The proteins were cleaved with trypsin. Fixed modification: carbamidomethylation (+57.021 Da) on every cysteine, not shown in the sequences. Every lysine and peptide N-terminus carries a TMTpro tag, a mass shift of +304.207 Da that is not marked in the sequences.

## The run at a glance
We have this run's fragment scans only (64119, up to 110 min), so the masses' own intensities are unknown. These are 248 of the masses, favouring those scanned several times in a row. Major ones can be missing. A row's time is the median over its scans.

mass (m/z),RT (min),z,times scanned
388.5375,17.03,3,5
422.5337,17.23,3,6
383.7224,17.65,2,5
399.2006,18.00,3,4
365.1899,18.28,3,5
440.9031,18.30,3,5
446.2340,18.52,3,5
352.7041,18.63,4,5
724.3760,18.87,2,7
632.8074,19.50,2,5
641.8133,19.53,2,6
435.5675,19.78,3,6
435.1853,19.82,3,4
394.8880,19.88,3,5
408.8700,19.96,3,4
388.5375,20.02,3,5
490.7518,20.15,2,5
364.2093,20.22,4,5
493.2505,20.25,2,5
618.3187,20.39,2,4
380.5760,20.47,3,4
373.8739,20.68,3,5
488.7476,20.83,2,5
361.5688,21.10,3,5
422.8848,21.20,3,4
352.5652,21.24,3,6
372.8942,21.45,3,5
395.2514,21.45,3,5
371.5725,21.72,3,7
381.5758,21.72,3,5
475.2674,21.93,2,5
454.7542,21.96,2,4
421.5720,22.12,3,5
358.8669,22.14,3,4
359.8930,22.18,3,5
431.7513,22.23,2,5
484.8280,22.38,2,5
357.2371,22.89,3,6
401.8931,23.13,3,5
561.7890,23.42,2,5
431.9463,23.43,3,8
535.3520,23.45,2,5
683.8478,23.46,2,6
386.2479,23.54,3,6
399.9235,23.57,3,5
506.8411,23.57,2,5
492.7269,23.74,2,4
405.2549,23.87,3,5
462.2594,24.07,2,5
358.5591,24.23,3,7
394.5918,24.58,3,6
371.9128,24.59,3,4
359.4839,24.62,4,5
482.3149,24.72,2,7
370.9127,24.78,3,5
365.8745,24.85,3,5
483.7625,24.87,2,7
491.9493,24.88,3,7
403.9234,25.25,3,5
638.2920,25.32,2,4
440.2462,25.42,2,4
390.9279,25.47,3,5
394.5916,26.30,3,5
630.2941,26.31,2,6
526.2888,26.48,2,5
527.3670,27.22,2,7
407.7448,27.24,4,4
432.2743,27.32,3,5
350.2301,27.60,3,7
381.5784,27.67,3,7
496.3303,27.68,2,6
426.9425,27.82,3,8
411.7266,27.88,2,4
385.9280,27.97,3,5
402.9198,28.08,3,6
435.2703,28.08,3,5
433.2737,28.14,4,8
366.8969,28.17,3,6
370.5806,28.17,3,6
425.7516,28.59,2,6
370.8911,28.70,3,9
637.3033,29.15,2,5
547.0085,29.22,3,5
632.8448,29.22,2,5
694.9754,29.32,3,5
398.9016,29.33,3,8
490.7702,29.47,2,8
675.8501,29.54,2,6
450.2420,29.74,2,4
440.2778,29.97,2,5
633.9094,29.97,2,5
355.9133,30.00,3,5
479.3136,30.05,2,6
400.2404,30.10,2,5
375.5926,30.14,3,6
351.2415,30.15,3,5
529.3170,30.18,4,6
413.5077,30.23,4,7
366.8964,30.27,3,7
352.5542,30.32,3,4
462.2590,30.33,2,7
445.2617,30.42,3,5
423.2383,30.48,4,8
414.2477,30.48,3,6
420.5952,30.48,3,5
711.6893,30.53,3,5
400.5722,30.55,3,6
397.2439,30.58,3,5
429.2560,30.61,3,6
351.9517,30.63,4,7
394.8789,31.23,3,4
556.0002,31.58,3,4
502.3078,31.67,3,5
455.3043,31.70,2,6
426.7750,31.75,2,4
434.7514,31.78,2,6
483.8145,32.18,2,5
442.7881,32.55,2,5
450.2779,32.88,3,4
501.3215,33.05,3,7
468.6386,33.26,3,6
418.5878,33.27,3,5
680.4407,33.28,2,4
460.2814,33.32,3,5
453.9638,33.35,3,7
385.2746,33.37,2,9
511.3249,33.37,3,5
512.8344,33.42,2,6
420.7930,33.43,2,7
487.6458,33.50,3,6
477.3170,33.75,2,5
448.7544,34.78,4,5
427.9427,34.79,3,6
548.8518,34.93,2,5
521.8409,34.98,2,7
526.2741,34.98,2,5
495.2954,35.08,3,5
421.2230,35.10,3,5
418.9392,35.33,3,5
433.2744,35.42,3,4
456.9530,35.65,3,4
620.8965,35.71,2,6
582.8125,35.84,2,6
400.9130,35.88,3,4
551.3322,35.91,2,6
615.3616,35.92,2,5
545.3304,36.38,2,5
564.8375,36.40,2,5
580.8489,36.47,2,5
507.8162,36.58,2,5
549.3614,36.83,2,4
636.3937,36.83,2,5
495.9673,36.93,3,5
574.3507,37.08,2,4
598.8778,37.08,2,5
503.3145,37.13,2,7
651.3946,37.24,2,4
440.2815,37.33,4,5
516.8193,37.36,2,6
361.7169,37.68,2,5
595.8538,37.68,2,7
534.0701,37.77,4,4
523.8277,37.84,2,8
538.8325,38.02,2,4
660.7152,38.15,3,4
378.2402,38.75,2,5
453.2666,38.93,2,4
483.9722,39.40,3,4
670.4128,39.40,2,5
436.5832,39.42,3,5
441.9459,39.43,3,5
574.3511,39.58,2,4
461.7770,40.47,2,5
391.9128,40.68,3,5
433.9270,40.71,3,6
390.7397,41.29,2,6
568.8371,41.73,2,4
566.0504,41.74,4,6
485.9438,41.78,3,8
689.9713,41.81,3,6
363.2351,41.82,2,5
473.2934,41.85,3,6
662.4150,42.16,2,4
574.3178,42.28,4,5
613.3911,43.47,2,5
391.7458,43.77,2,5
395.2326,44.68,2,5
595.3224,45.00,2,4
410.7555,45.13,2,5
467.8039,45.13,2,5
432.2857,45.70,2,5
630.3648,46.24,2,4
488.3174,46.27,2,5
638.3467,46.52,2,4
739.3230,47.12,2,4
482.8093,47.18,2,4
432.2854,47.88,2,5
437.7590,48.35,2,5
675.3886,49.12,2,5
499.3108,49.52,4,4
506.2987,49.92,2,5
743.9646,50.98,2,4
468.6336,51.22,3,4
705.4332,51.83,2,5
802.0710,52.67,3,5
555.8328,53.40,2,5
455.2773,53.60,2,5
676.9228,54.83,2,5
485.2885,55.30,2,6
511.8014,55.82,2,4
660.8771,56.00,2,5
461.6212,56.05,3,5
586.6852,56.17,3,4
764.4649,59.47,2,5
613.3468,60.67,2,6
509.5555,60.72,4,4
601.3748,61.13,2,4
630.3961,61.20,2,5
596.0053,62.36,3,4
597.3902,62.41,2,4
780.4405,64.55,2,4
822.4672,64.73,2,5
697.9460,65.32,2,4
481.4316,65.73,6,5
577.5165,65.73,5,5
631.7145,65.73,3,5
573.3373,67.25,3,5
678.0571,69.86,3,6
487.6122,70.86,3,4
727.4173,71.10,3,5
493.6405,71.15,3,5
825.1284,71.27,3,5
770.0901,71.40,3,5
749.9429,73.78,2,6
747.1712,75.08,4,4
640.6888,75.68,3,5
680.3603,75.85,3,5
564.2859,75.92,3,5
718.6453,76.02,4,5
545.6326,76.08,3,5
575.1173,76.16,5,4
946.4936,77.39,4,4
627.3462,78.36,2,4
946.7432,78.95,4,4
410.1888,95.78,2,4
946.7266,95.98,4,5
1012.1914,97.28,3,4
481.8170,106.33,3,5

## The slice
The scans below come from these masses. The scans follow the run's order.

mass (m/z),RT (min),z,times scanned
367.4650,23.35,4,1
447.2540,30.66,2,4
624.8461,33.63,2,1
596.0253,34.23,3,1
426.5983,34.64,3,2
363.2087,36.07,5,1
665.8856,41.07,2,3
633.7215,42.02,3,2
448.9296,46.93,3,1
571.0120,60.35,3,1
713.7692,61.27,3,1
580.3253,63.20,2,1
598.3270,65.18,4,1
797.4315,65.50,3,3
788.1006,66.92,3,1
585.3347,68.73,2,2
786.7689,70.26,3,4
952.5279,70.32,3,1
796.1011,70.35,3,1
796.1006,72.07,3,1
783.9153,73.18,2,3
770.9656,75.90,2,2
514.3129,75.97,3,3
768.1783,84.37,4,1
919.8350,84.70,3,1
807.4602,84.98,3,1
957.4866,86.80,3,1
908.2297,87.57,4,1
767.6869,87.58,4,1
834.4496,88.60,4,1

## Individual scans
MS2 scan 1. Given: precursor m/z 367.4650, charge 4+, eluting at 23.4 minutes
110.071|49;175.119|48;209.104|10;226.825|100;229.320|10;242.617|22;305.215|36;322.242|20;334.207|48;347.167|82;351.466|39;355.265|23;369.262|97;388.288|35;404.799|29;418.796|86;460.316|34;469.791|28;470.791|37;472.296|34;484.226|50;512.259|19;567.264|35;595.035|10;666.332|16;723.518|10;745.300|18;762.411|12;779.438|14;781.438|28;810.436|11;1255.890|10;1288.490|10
Putative peptide: KVM(ox)HGDR
Posterior probability: 99%
Alternatives: none
Marked peaks: 110.071 = H immonium, 175.119 = y1+, 242.617 = y4++, 305.215 = whole tag, 347.167 = y3+, 351.466 = prec-CH4SO++++, 369.262 = b1++, 418.796 = b2++, 484.226 = y4+, 567.264 = y5-CH4SO+, 666.332 = y6-CH4SO+

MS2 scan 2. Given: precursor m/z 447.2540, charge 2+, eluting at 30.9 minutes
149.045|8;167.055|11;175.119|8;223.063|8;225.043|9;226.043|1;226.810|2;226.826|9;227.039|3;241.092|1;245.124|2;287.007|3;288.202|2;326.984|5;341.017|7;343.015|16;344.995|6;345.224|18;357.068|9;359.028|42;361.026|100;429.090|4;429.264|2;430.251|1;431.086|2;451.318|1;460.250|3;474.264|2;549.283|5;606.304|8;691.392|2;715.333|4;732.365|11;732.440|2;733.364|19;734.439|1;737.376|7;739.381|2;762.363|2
Putative peptide: no peptide assigned

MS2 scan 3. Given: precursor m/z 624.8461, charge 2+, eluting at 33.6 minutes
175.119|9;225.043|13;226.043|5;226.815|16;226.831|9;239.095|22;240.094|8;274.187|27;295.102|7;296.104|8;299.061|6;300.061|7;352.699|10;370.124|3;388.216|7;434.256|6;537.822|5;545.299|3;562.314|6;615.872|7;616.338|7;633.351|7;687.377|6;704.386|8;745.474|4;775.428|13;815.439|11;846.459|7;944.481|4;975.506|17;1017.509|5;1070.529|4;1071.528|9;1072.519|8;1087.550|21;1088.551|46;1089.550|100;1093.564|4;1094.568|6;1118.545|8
Putative peptide: EQAAAAEVR
Posterior probability: 99%
Alternatives: none
Marked peaks: 175.119 = y1+, 274.187 = y2+, 434.256 = b1+, 545.299 = y5+, 562.314 = b2+, 616.338 = y6+, 633.351 = b3+, 687.377 = y7+, 704.386 = b4+, 775.428 = b5+, 815.439 = y8+, 846.459 = b6+, 975.506 = b7+

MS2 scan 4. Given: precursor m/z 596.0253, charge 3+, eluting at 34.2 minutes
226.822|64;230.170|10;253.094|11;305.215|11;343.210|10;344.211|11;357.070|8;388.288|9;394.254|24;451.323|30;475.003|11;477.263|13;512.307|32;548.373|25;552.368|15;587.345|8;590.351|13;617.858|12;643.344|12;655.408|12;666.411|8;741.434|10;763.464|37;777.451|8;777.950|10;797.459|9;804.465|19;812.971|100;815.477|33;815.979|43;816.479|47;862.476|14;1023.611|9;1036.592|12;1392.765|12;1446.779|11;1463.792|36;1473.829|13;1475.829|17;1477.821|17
Putative peptide: GDKNPNTK
Posterior probability: 99%
Alternatives: none
Marked peaks: 305.215 = whole tag, 451.323 = y1+, 477.263 = b2+, 512.307 = b4++, 552.368 = y2+, 590.351 = prec-NH3+++, 617.858 = b6++, 655.408 = y6++, 666.411 = y3+, 763.464 = y4+, 1023.611 = b4+

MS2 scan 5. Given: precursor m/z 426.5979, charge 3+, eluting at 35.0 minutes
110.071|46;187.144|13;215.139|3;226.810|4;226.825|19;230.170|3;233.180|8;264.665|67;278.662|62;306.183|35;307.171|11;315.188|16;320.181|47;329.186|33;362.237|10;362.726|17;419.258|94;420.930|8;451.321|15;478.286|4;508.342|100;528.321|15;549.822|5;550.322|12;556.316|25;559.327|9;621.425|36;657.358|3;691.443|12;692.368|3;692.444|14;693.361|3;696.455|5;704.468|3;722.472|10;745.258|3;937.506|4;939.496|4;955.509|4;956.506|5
Putative peptide: GGHTLGK
Posterior probability: 99%
Alternatives: none
Marked peaks: 110.071 = H immonium, 187.144 = TL-CO internal, 215.139 = TL internal, 278.662 = b3++, 320.181 = b4-H2O++, 329.186 = b4++, 362.237 = b1+, 419.258 = b2+, 451.321 = y1+, 508.342 = y2+, 528.321 = a3+, 556.316 = b3+, 621.425 = y3+, 704.468 = y4-H2O+, 722.472 = y4+

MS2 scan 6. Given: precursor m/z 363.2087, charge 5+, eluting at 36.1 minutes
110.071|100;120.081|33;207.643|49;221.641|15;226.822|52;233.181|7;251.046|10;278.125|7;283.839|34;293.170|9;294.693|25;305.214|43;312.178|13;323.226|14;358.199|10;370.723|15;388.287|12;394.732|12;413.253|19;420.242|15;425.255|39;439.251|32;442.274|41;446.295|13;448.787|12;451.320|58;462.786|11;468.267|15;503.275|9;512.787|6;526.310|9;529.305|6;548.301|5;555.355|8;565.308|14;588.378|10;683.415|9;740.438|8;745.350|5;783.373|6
Putative peptide: HLQGHFAEHK
Posterior probability: 99%
Alternatives: none
Marked peaks: 110.071 = H immonium, 120.081 = F immonium, 221.641 = b1++, 293.170 = b5+++, 294.693 = y2++, 305.214 = whole tag, 358.199 = y6+++, 370.723 = b4++, 394.732 = y4++, 439.251 = b5++, 442.274 = b1+, 451.320 = y1+, 468.267 = y5++, 512.787 = b6++, 548.301 = b7++, 555.355 = b2+, 565.308 = y7++, 588.378 = y2+, 683.415 = b3+, 740.438 = b4+

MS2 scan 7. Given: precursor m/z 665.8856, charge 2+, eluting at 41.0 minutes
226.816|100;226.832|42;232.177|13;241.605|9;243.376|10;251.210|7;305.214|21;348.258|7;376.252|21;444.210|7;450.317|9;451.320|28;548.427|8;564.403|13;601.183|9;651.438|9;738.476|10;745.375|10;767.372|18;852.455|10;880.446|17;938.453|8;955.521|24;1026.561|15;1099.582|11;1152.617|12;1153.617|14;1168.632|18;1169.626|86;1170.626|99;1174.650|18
Putative peptide: AGCSSIK
Posterior probability: 99%
Alternatives: none
Marked peaks: 305.214 = whole tag, 348.258 = a1+, 376.252 = b1+, 451.320 = y1+, 564.403 = y2+, 651.438 = y3+, 738.476 = y4+, 767.372 = b5+, 852.455 = a6+, 880.446 = b6+, 955.521 = y6+

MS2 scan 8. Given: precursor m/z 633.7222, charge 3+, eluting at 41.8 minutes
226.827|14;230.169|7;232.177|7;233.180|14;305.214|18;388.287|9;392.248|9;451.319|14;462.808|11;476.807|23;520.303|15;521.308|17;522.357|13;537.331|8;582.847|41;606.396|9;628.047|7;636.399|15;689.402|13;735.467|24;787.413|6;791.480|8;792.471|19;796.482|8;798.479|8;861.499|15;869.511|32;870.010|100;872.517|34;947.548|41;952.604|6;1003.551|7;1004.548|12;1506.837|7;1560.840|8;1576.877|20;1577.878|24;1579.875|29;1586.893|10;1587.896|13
Putative peptide: SQKPDVNAK
Posterior probability: 99%
Alternatives: none
Marked peaks: 305.214 = whole tag, 392.248 = b1+, 451.319 = y1+, 476.807 = b3++, 520.303 = b2+, 522.357 = y2+, 582.847 = b5++, 628.047 = prec-NH3+++, 636.399 = y3+, 689.402 = b7++, 735.467 = y4+, 947.548 = y6+, 952.604 = b3+

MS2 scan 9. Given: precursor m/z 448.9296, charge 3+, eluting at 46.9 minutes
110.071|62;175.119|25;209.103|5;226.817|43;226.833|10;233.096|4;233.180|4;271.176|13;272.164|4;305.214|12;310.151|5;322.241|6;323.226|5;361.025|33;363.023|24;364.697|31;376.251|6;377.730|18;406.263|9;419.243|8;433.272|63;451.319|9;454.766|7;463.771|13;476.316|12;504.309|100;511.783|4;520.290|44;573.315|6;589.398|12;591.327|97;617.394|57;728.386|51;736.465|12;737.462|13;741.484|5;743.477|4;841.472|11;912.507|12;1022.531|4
Putative peptide: QALHATMLR
Posterior probability: 99%
Alternatives: none
Marked peaks: 110.071 = H immonium, 175.119 = y1+, 209.103 = HA internal, 233.096 = TM internal, 271.176 = y2-NH3+, 305.214 = whole tag, 310.151 = HAT internal, 364.697 = y6++, 377.730 = b4++, 419.243 = y3+, 433.272 = b1+, 454.766 = b6-H2O++, 463.771 = b6++, 476.316 = a2+, 504.309 = b2+, 520.290 = y4+, 573.315 = y5-H2O+, 589.398 = a3+, 591.327 = y5+, 617.394 = b3+, 728.386 = y6+, 841.472 = y7+, 912.507 = y8+

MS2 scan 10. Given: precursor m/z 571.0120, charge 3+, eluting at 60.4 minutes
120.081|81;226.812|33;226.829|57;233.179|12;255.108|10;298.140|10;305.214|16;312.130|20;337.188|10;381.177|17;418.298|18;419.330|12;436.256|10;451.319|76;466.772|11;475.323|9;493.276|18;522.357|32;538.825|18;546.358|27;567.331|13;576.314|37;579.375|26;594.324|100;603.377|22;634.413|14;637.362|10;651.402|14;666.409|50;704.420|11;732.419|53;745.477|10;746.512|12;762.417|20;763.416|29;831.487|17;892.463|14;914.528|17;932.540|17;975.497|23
Putative peptide: LQGEVTISGAK
Posterior probability: 99%
Alternatives: none
Marked peaks: 305.214 = whole tag, 418.298 = b1+, 451.319 = y1+, 522.357 = y2+, 546.358 = b2+, 579.375 = y3+, 603.377 = b3+, 666.409 = y4+, 704.420 = a4+, 732.419 = b4+, 831.487 = b5+, 914.528 = b6-H2O+, 932.540 = b6+

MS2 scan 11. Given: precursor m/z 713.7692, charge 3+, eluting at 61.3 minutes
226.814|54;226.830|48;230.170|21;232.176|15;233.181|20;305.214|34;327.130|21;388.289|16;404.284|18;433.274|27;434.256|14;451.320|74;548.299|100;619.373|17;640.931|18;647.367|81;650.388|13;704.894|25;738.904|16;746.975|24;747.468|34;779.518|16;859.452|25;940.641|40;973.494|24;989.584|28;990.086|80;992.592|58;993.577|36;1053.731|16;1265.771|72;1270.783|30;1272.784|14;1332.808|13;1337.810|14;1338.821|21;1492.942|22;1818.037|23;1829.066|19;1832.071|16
Putative peptide: QDVPDNLIGKK
Posterior probability: 99%
Alternatives: none
Marked peaks: 305.214 = whole tag, 327.130 = PDN internal, 433.274 = b1+, 451.320 = y1+, 548.299 = b2+, 619.373 = a3+, 640.931 = y6++, 647.367 = b3+, 746.975 = y8++, 859.452 = b5+, 940.641 = y3+, 973.494 = b6+, 1053.731 = y4+, 1492.942 = y8+

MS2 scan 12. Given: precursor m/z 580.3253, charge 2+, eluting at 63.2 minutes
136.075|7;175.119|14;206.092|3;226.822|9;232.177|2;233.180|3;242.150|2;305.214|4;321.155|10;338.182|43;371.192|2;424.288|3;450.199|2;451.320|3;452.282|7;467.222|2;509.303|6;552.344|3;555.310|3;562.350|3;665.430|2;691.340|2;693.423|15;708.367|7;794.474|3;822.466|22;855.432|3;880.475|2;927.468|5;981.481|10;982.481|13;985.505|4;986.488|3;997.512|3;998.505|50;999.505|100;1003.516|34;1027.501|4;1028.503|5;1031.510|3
Putative peptide: FGALEYR
Posterior probability: 99%
Alternatives: none
Marked peaks: 136.075 = Y immonium, 175.119 = y1+, 242.150 = GAL internal, 305.214 = whole tag, 321.155 = y2-NH3+, 338.182 = y2+, 371.192 = GALE internal, 424.288 = a1+, 450.199 = y3-NH3+, 452.282 = b1+, 467.222 = y3+, 509.303 = b2+, 552.344 = a3+, 665.430 = a4+, 691.340 = y6-NH3+, 693.423 = b4+, 708.367 = y6+, 794.474 = a5+, 822.466 = b5+

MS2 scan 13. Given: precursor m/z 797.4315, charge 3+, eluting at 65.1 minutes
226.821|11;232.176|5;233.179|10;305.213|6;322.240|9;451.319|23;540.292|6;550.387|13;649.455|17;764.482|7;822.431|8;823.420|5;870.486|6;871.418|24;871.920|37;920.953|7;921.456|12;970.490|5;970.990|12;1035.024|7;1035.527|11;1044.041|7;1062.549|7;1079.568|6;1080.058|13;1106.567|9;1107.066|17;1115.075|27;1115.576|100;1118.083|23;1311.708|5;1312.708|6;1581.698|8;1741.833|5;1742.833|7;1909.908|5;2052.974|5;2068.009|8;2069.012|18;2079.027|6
Putative peptide: W(diox)EGITRPYSAEDVVK
Posterior probability: 35%
Alternatives: none
Marked peaks: 305.213 = whole tag, 451.319 = y1+, 540.292 = b6++, 550.387 = y2+, 649.455 = y3+, 764.482 = y4+, 822.431 = b4+, 871.418 = b12++, 871.920 = b12++ iso1, 920.953 = b13++, 921.456 = b13++ iso1, 970.490 = b14++, 970.990 = b14++ iso1, 1062.549 = b6-NH3+, 1079.568 = b6+, 1311.708 = y9+, 1312.708 = y9+ iso1, 1741.833 = b12+, 1742.833 = b12+ iso1

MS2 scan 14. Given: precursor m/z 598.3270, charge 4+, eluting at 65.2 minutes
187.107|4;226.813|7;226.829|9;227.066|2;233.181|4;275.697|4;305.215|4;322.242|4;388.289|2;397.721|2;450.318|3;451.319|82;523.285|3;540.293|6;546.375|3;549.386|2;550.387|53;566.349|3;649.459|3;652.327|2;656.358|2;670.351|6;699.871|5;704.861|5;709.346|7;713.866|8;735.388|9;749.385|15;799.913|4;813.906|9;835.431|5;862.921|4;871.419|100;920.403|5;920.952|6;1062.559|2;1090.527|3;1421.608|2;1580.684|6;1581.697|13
Putative peptide: W(diox)EGITRPYSAEDVVK
Posterior probability: 90%
Alternatives: none
Marked peaks: 275.697 = y2++, 305.215 = whole tag, 451.319 = y1+, 523.285 = b1+, 540.293 = b6++, 550.387 = y2+, 649.459 = y3+, 652.327 = b2+, 656.358 = y9++, 670.351 = b8++, 704.861 = b9-H2O++, 709.346 = b3+, 713.866 = b9++, 749.385 = b10++, 813.906 = b11++, 871.419 = b12++, 920.952 = b13++, 1062.559 = b6-NH3+

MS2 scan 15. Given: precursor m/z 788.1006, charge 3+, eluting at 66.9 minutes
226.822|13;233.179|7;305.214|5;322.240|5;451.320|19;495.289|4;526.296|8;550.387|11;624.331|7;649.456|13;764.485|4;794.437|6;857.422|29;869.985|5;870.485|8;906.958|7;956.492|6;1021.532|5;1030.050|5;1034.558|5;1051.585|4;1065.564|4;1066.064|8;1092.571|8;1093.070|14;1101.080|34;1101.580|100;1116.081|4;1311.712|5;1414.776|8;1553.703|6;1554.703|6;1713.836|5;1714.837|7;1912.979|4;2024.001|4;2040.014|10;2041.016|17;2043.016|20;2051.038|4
Compared with scan 14, the neutral mass is about 28.00 Da lighter. Recurring here: that scan's y1+, y2+ and y3+. Moved by the same mass, divided by the ion's charge: scan 14's b1+ to 495.289, b2+ to 624.331, b6++ to 526.296, b12++ to 857.422, b13++ to 906.958.
Putative peptide: W(kyn)EGITRPYSAEDVVK
Posterior probability: 90%
Alternatives: none
Marked peaks: 305.214 = whole tag, 451.320 = y1+, 495.289 = b1+, 526.296 = b6++, 550.387 = y2+, 624.331 = b2+, 649.456 = y3+, 764.485 = y4+, 794.437 = b4+, 857.422 = b12++, 869.985 = y13++, 870.485 = y13++ iso1, 906.958 = b13++, 956.492 = b14++, 1034.558 = b6-NH3+, 1051.585 = b6+, 1311.712 = b8+, 1713.836 = b12+, 1714.837 = b12+ iso1

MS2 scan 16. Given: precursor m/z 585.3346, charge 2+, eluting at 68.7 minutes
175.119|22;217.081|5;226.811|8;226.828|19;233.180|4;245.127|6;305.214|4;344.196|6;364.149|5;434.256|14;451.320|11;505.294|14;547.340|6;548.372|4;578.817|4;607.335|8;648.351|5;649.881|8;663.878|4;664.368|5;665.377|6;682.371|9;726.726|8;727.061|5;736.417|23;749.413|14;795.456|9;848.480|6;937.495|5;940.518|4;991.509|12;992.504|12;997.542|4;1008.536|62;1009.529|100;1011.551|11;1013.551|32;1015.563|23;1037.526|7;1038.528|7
Putative peptide: EAPFVFR
Posterior probability: 99%
Alternatives: none
Marked peaks: 175.119 = y1+, 305.214 = whole tag, 434.256 = b1+, 505.294 = b2+, 648.351 = y5-NH3+, 665.377 = y5+, 736.417 = y6+, 749.413 = b4+, 848.480 = b5+

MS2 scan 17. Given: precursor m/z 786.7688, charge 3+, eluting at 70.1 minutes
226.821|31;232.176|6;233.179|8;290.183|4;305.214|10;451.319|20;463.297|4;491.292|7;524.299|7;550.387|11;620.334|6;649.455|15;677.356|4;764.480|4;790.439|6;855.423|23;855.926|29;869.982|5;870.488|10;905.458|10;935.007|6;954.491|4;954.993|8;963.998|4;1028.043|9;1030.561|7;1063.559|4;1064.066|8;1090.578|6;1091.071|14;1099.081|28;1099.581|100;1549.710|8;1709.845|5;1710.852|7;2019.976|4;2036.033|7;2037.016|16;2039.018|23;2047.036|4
Relative to scan 15, the neutral mass is about 4.00 Da lighter. The peaks in common include that scan's y1+, y2+, y3+, y4+ and y13++. Moved by the same mass, divided by the ion's charge: scan 15's b1+ to 491.292, b2+ to 620.334, b4+ to 790.439, b6++ to 524.299, b12+ to 1709.845.
Putative peptide: WEGITRPYSAEDVVK
Posterior probability: 99%
Alternatives: none
Marked peaks: 305.214 = whole tag, 451.319 = y1+, 463.297 = a1+, 491.292 = b1+, 524.299 = b6++, 550.387 = y2+, 620.334 = b2+, 649.455 = y3+, 677.356 = b3+, 764.480 = y4+, 790.439 = b4+, 855.423 = b12++, 855.926 = b12++ iso1, 869.982 = y13++, 954.491 = b14++, 954.993 = b14++ iso1, 1030.561 = b6-NH3+, 1709.845 = b12+, 1710.852 = b12+ iso1

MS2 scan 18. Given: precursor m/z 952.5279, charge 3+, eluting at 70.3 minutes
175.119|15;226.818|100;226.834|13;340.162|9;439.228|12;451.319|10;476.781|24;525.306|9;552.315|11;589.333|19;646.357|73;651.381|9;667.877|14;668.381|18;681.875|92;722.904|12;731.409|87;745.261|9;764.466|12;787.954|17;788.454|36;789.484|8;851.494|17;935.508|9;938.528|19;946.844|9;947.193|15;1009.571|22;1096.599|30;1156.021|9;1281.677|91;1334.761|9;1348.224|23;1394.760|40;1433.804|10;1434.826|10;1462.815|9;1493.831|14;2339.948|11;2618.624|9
Putative peptide: RQTVYPQNAVIGQSASSIVLYTR
Posterior probability: 99%
Alternatives: none
Marked peaks: 175.119 = y1+, 340.162 = PQN internal, 439.228 = y3+, 476.781 = b5++, 525.306 = b6++, 552.315 = y4+, 589.333 = b7++, 646.357 = b8++, 651.381 = y5+, 681.875 = b9++, 722.904 = b10-NH3++, 731.409 = b10++, 764.466 = y6+, 787.954 = b11++, 789.484 = b4+, 851.494 = y7+, 938.528 = y8+, 946.844 = prec-NH3+++, 1009.571 = y9+, 1096.599 = y10+, 1281.677 = y12+, 1394.760 = y13+, 1493.831 = y14+

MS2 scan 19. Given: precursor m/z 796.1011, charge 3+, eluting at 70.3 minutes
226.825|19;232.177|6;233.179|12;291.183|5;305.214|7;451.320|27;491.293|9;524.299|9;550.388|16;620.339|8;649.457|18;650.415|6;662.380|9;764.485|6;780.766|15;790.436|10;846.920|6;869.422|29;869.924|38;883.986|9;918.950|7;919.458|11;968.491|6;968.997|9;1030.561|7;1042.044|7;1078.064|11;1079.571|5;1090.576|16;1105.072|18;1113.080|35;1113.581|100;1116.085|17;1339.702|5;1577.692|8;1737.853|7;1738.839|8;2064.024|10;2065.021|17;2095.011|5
Compared with scan 17, this peptide measures about 28.00 Da heavier. The peaks in common include that scan's b1+, b2+, b4+, b6++, y1+, y2+, y3+ and y4+. Shifted by that mass, divided by the ion's charge: that scan's b12+ to 1737.853, b12++ to 869.422, b14++ to 968.491, y13++ to 883.986.
Putative peptide: WEGITRPYS(fo)AEDVVK
Posterior probability: 85%
Alternatives: none
Marked peaks: 305.214 = whole tag, 451.320 = y1+, 491.293 = b1+, 524.299 = b6++, 550.388 = y2+, 620.339 = b2+, 649.457 = y3+, 764.485 = y4+, 790.436 = b4+, 869.422 = b12++, 869.924 = b12++ iso1, 883.986 = y13++, 918.950 = b13++, 919.458 = b13++ iso1, 968.491 = b14++, 968.997 = b14++ iso1, 1030.561 = b6-NH3+, 1339.702 = y9+, 1737.853 = b12+

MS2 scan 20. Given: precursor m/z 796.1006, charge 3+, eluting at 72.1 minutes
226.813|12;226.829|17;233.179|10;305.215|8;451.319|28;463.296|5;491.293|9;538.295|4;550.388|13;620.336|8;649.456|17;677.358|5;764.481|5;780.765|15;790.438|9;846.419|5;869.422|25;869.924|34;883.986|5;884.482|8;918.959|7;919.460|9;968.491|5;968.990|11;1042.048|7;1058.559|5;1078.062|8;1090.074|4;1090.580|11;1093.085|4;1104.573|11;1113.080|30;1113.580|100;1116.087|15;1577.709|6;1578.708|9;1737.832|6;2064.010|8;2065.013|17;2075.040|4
The same precursor as scan 19, but 2 min later. A modification may sit on another residue here, which would move the fragments between the two sites. Recurring here: scan 19's b12++, b13++, b14++, y1+, y2+, y3+, y4+ and y13++.
Putative peptide: WEGIT(fo)RPYSAEDVVK
Posterior probability: 85%
Alternatives: none
Marked peaks: 305.215 = whole tag, 451.319 = y1+, 463.296 = a1+, 491.293 = b1+, 538.295 = b6++, 550.388 = y2+, 620.336 = b2+, 649.456 = y3+, 677.358 = b3+, 764.481 = y4+, 790.438 = b4+, 869.422 = b12++, 869.924 = b12++ iso1, 883.986 = y13++, 884.482 = y13++ iso1, 918.959 = b13++, 919.460 = b13++ iso1, 968.491 = b14++, 968.990 = b14++ iso1, 1058.559 = b6-NH3+, 1737.832 = b12+

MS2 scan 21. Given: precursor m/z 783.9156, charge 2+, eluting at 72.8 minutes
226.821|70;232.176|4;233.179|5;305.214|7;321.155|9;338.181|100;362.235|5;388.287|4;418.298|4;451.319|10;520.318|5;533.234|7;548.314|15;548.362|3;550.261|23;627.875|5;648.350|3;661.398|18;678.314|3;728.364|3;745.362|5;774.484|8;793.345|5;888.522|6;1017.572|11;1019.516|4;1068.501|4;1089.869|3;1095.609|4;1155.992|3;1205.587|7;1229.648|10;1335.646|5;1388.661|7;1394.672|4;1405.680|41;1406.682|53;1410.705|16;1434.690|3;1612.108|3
Putative peptide: GWLLNEPN(deam)YR
Posterior probability: 99%
Alternatives: none
Marked peaks: 305.214 = whole tag, 321.155 = y2-NH3+, 338.181 = y2+, 362.235 = b1+, 520.318 = a2+, 533.234 = y4-NH3+, 548.314 = b2+, 550.261 = y4+, 661.398 = b3+, 774.484 = b4+, 793.345 = y6+, 888.522 = b5+, 1017.572 = b6+, 1019.516 = y8+, 1205.587 = y9+, 1229.648 = b8+

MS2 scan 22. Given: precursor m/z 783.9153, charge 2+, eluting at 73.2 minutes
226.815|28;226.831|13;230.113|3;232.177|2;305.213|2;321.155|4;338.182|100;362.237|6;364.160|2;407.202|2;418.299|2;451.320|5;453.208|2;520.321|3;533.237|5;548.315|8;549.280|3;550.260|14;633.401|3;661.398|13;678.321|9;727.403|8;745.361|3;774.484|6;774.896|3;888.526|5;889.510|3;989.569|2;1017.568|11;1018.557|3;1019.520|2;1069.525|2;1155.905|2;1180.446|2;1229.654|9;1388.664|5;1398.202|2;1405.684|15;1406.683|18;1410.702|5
The same precursor as scan 21 and at about the same time. Recurring here: scan 21's b3+, b4+, b5+, b6+, b8+, y2+, y4+ and y8+.
Putative peptide: GWLLNEPN(deam)YR
Posterior probability: 99%
Alternatives: none
Marked peaks: 305.213 = whole tag, 321.155 = y2-NH3+, 338.182 = y2+, 362.237 = b1+, 453.208 = y3+, 520.321 = a2+, 533.237 = y4-NH3+, 548.315 = b2+, 550.260 = y4+, 633.401 = a3+, 661.398 = b3+, 774.484 = b4+, 888.526 = b5+, 989.569 = a6+, 1017.568 = b6+, 1019.520 = y8+, 1229.654 = b8+

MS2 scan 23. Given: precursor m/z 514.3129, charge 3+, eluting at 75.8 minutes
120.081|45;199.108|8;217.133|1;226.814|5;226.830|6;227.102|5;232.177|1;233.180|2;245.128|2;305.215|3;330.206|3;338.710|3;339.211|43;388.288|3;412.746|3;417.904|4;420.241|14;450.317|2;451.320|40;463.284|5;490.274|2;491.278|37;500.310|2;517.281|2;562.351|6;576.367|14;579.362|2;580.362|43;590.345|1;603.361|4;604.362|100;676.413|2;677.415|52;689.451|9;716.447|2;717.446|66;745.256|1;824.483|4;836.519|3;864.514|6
Putative peptide: DALLFPEK
Posterior probability: 99%
Alternatives: none
Marked peaks: 120.081 = F immonium, 199.108 = PE-CO internal, 217.133 = FP-CO internal, 227.102 = PE internal, 245.128 = FP internal, 305.215 = whole tag, 330.206 = y3-H2O++, 339.211 = y3++, 412.746 = y4++, 420.241 = b1+, 451.320 = y1+, 463.284 = a2+, 491.278 = b2+, 562.351 = y2-H2O+, 576.367 = a3+, 580.362 = y2+, 604.362 = b3+, 677.415 = y3+, 689.451 = a4+, 717.446 = b4+, 824.483 = y4+, 836.519 = a5+, 864.514 = b5+

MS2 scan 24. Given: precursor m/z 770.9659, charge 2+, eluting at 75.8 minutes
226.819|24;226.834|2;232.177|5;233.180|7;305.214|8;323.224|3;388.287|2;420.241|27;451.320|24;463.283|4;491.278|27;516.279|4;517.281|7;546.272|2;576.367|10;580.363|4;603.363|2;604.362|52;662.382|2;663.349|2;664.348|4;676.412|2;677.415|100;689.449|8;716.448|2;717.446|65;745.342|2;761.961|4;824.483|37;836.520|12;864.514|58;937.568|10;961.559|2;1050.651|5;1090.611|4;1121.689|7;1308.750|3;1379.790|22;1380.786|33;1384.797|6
Same neutral mass as scan 23, at another charge and at about the same time. The peaks in common include that scan's b2+, b3+, b4+, b5+, y1+, y2+, y3+ and y4+.
Putative peptide: DALLFPEK
Posterior probability: 99%
Alternatives: none
Marked peaks: 305.214 = whole tag, 420.241 = b1+, 451.320 = y1+, 463.283 = a2+, 491.278 = b2+, 576.367 = a3+, 580.363 = y2+, 604.362 = b3+, 677.415 = y3+, 689.449 = a4+, 717.446 = b4+, 761.961 = prec-H2O++, 824.483 = y4+, 836.520 = a5+, 864.514 = b5+, 937.568 = y5+, 961.559 = b6+, 1050.651 = y6+, 1090.611 = b7+, 1121.689 = y7+

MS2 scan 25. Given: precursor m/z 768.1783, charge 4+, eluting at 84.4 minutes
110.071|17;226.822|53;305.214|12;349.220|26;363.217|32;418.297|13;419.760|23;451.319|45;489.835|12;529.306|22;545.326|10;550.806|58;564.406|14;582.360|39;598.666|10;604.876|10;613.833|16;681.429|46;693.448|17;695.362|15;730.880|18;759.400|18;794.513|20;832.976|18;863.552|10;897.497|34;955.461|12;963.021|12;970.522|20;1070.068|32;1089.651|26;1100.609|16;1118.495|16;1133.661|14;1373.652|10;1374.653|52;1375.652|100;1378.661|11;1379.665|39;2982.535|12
Putative peptide: AGKITEQEAQEMVDHLVMK
Posterior probability: 99%
Alternatives: none
Marked peaks: 110.071 = H immonium, 305.214 = whole tag, 451.319 = y1+, 489.835 = b4++, 582.360 = y2+, 604.876 = b6++, 681.429 = y3+, 759.400 = b15+++, 794.513 = y4+, 832.976 = b10++, 897.497 = b11++, 963.021 = b12++, 1070.068 = b14++

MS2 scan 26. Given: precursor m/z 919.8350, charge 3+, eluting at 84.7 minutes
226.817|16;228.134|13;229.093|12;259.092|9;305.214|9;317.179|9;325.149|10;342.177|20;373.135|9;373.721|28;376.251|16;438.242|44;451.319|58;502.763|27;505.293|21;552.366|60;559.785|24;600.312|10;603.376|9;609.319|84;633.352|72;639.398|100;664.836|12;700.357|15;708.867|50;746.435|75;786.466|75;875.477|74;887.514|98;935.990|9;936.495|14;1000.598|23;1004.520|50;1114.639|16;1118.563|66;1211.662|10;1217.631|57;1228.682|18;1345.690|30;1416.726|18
Putative peptide: AEQLEENVQALNNLTFSTK
Posterior probability: 99%
Alternatives: none
Marked peaks: 228.134 = VQ internal, 229.093 = NN internal, 259.092 = EE internal, 305.214 = whole tag, 342.177 = NVQ internal, 373.135 = EEN internal, 376.251 = b1+, 451.319 = y1+, 505.293 = b2+, 552.366 = y2+, 633.352 = b3+, 639.398 = y3+, 746.435 = b4+, 786.466 = y4+, 875.477 = b5+, 887.514 = y5+, 1000.598 = y6+, 1004.520 = b6+, 1114.639 = y7+, 1118.563 = b7+, 1211.662 = y8-NH3+, 1217.631 = b8+, 1228.682 = y8+, 1345.690 = b9+, 1416.726 = b10+

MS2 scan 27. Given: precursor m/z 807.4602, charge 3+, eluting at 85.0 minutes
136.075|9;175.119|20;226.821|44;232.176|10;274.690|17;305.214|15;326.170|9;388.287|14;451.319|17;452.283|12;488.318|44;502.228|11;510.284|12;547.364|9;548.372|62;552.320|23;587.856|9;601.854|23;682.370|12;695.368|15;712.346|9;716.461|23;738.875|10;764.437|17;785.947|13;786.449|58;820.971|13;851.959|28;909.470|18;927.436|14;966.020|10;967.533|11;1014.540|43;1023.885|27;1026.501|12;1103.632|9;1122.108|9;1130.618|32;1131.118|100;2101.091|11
Putative peptide: FTEVGYVGKEVDSIIR
Posterior probability: 90%
Alternatives: none
Marked peaks: 136.075 = Y immonium, 175.119 = y1+, 305.214 = whole tag, 452.283 = b1+, 488.318 = y4+, 682.370 = b3+, 786.449 = b9-H2O++

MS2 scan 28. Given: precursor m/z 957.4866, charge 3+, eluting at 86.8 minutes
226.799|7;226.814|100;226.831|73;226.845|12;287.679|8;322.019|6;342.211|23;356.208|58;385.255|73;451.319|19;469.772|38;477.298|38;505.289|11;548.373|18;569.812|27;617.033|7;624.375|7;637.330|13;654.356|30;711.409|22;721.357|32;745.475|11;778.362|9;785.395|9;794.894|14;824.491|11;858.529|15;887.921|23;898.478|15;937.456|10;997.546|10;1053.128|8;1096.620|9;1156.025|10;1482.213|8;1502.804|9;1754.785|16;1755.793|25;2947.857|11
Putative peptide: ATPHINAEMGDFADVVLMPGDPLR
Posterior probability: 99%
Alternatives: none
Marked peaks: 356.208 = b4++, 385.255 = y3+, 469.772 = b6++, 477.298 = b2+, 505.289 = b7++, 569.812 = b8++, 637.330 = y6-NH3+, 654.356 = y6+, 711.409 = b4+, 721.357 = b11++, 785.395 = y7+, 794.894 = b12++, 824.491 = b5+, 887.921 = b14++, 898.478 = y8+, 937.456 = b15++, 997.546 = y9+, 1096.620 = y10+

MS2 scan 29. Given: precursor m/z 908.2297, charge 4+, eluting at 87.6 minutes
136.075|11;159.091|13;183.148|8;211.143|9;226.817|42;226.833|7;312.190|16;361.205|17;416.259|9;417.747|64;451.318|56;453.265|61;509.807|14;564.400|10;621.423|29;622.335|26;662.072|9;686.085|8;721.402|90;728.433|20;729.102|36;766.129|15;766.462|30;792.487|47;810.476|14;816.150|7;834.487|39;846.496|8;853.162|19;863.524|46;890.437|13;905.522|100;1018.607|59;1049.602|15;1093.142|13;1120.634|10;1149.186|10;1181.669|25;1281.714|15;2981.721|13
Putative peptide: TSEVIAIYPITPSSTMAEQADAWAGNGLK
Posterior probability: 90%
Alternatives: none
Marked peaks: 136.075 = Y immonium, 159.091 = W immonium, 183.148 = PI-CO internal, 211.143 = PI internal, 312.190 = PIT internal, 451.318 = y1+, 564.400 = y2+, 621.423 = y3+, 622.335 = b3+, 721.402 = b4+, 792.487 = y5+, 834.487 = b5+, 846.496 = y6-NH3+, 863.524 = y6+, 905.522 = b6+, 1018.607 = b7+, 1049.602 = y7+, 1120.634 = y8+, 1181.669 = b8+

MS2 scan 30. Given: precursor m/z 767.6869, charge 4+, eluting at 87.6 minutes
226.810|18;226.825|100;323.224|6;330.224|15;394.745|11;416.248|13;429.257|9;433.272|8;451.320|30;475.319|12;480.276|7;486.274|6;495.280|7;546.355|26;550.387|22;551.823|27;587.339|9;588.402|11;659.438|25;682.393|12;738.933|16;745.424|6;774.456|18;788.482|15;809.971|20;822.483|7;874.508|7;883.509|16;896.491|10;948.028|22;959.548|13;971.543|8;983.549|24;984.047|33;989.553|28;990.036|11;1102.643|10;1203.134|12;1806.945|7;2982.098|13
Putative peptide: QLLESNIAEFAALQATREDIVK
Posterior probability: 99%
Alternatives: none
Marked peaks: 433.272 = b1+, 451.320 = y1+, 546.355 = b2+, 550.387 = y2+, 659.438 = b3+, 682.393 = y9++, 738.933 = y10++, 774.456 = y11++, 788.482 = b4+, 809.971 = y12++, 874.508 = y13-H2O++, 883.509 = y13++, 948.028 = y14++, 971.543 = b6-H2O+, 983.549 = y15++, 984.047 = y15++ iso1, 989.553 = b6+, 1102.643 = b7+, 1203.134 = b19++

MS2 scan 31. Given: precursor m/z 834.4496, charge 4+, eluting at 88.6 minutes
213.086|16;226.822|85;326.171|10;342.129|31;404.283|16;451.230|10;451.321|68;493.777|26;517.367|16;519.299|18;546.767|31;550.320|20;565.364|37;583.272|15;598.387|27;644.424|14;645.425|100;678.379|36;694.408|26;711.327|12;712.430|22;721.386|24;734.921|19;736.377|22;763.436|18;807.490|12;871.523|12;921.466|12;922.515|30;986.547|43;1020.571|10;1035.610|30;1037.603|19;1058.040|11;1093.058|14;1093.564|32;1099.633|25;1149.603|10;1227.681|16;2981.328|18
Putative peptide: SQTDGQNGLDSITLIHEALPDLNFK
Posterior probability: 90%
Alternatives: none
Marked peaks: 326.171 = LPD internal, 451.230 = IHEA internal, 451.321 = y1+, 519.299 = y6++, 598.387 = y2+, 712.430 = y3+, 736.377 = b4+, 921.466 = b6+, 922.515 = y5-H2O+, 1020.571 = y6-NH3+, 1037.603 = y6+, 1093.058 = b18++, 1093.564 = b18++ iso1, 1149.603 = b19++
Probable second peptide in the scan: VIQPEDLQQILDLENK, charge 3, m/z 835.15; its peaks: 517.367 = b2+, 565.364 = y2+, 645.425 = b3+, 694.408 = y3+, 807.490 = y4+, 871.523 = b5+, 986.547 = b6+, 1099.633 = b7+

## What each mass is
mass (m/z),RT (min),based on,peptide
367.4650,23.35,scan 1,KVM(ox)HGDR
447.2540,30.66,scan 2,unlabelled
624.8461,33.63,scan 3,EQAAAAEVR
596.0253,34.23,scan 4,GDKNPNTK
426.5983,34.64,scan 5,GGHTLGK
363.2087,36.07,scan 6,HLQGHFAEHK
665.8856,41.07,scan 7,AGCSSIK
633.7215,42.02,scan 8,SQKPDVNAK
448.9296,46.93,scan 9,QALHATMLR
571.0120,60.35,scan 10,LQGEVTISGAK
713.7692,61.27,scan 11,QDVPDNLIGKK
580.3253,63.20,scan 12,FGALEYR
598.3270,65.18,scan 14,W(diox)EGITRPYSAEDVVK
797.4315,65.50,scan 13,W(diox)EGITRPYSAEDVVK (only a guess)
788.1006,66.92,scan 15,W(kyn)EGITRPYSAEDVVK
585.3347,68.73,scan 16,EAPFVFR
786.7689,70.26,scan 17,WEGITRPYSAEDVVK
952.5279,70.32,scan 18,RQTVYPQNAVIGQSASSIVLYTR
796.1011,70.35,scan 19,WEGITRPYS(fo)AEDVVK
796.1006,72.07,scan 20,WEGIT(fo)RPYSAEDVVK
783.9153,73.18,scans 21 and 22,GWLLNEPN(deam)YR
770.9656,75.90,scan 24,DALLFPEK
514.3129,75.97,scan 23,DALLFPEK
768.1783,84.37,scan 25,AGKITEQEAQEMVDHLVMK
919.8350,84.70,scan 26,AEQLEENVQALNNLTFSTK
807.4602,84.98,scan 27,FTEVGYVGKEVDSIIR
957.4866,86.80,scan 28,ATPHINAEMGDFADVVLMPGDPLR
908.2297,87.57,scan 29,TSEVIAIYPITPSSTMAEQADAWAGNGLK
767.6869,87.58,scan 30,QLLESNIAEFAALQATREDIVK
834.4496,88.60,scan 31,SQTDGQNGLDSITLIHEALPDLNFK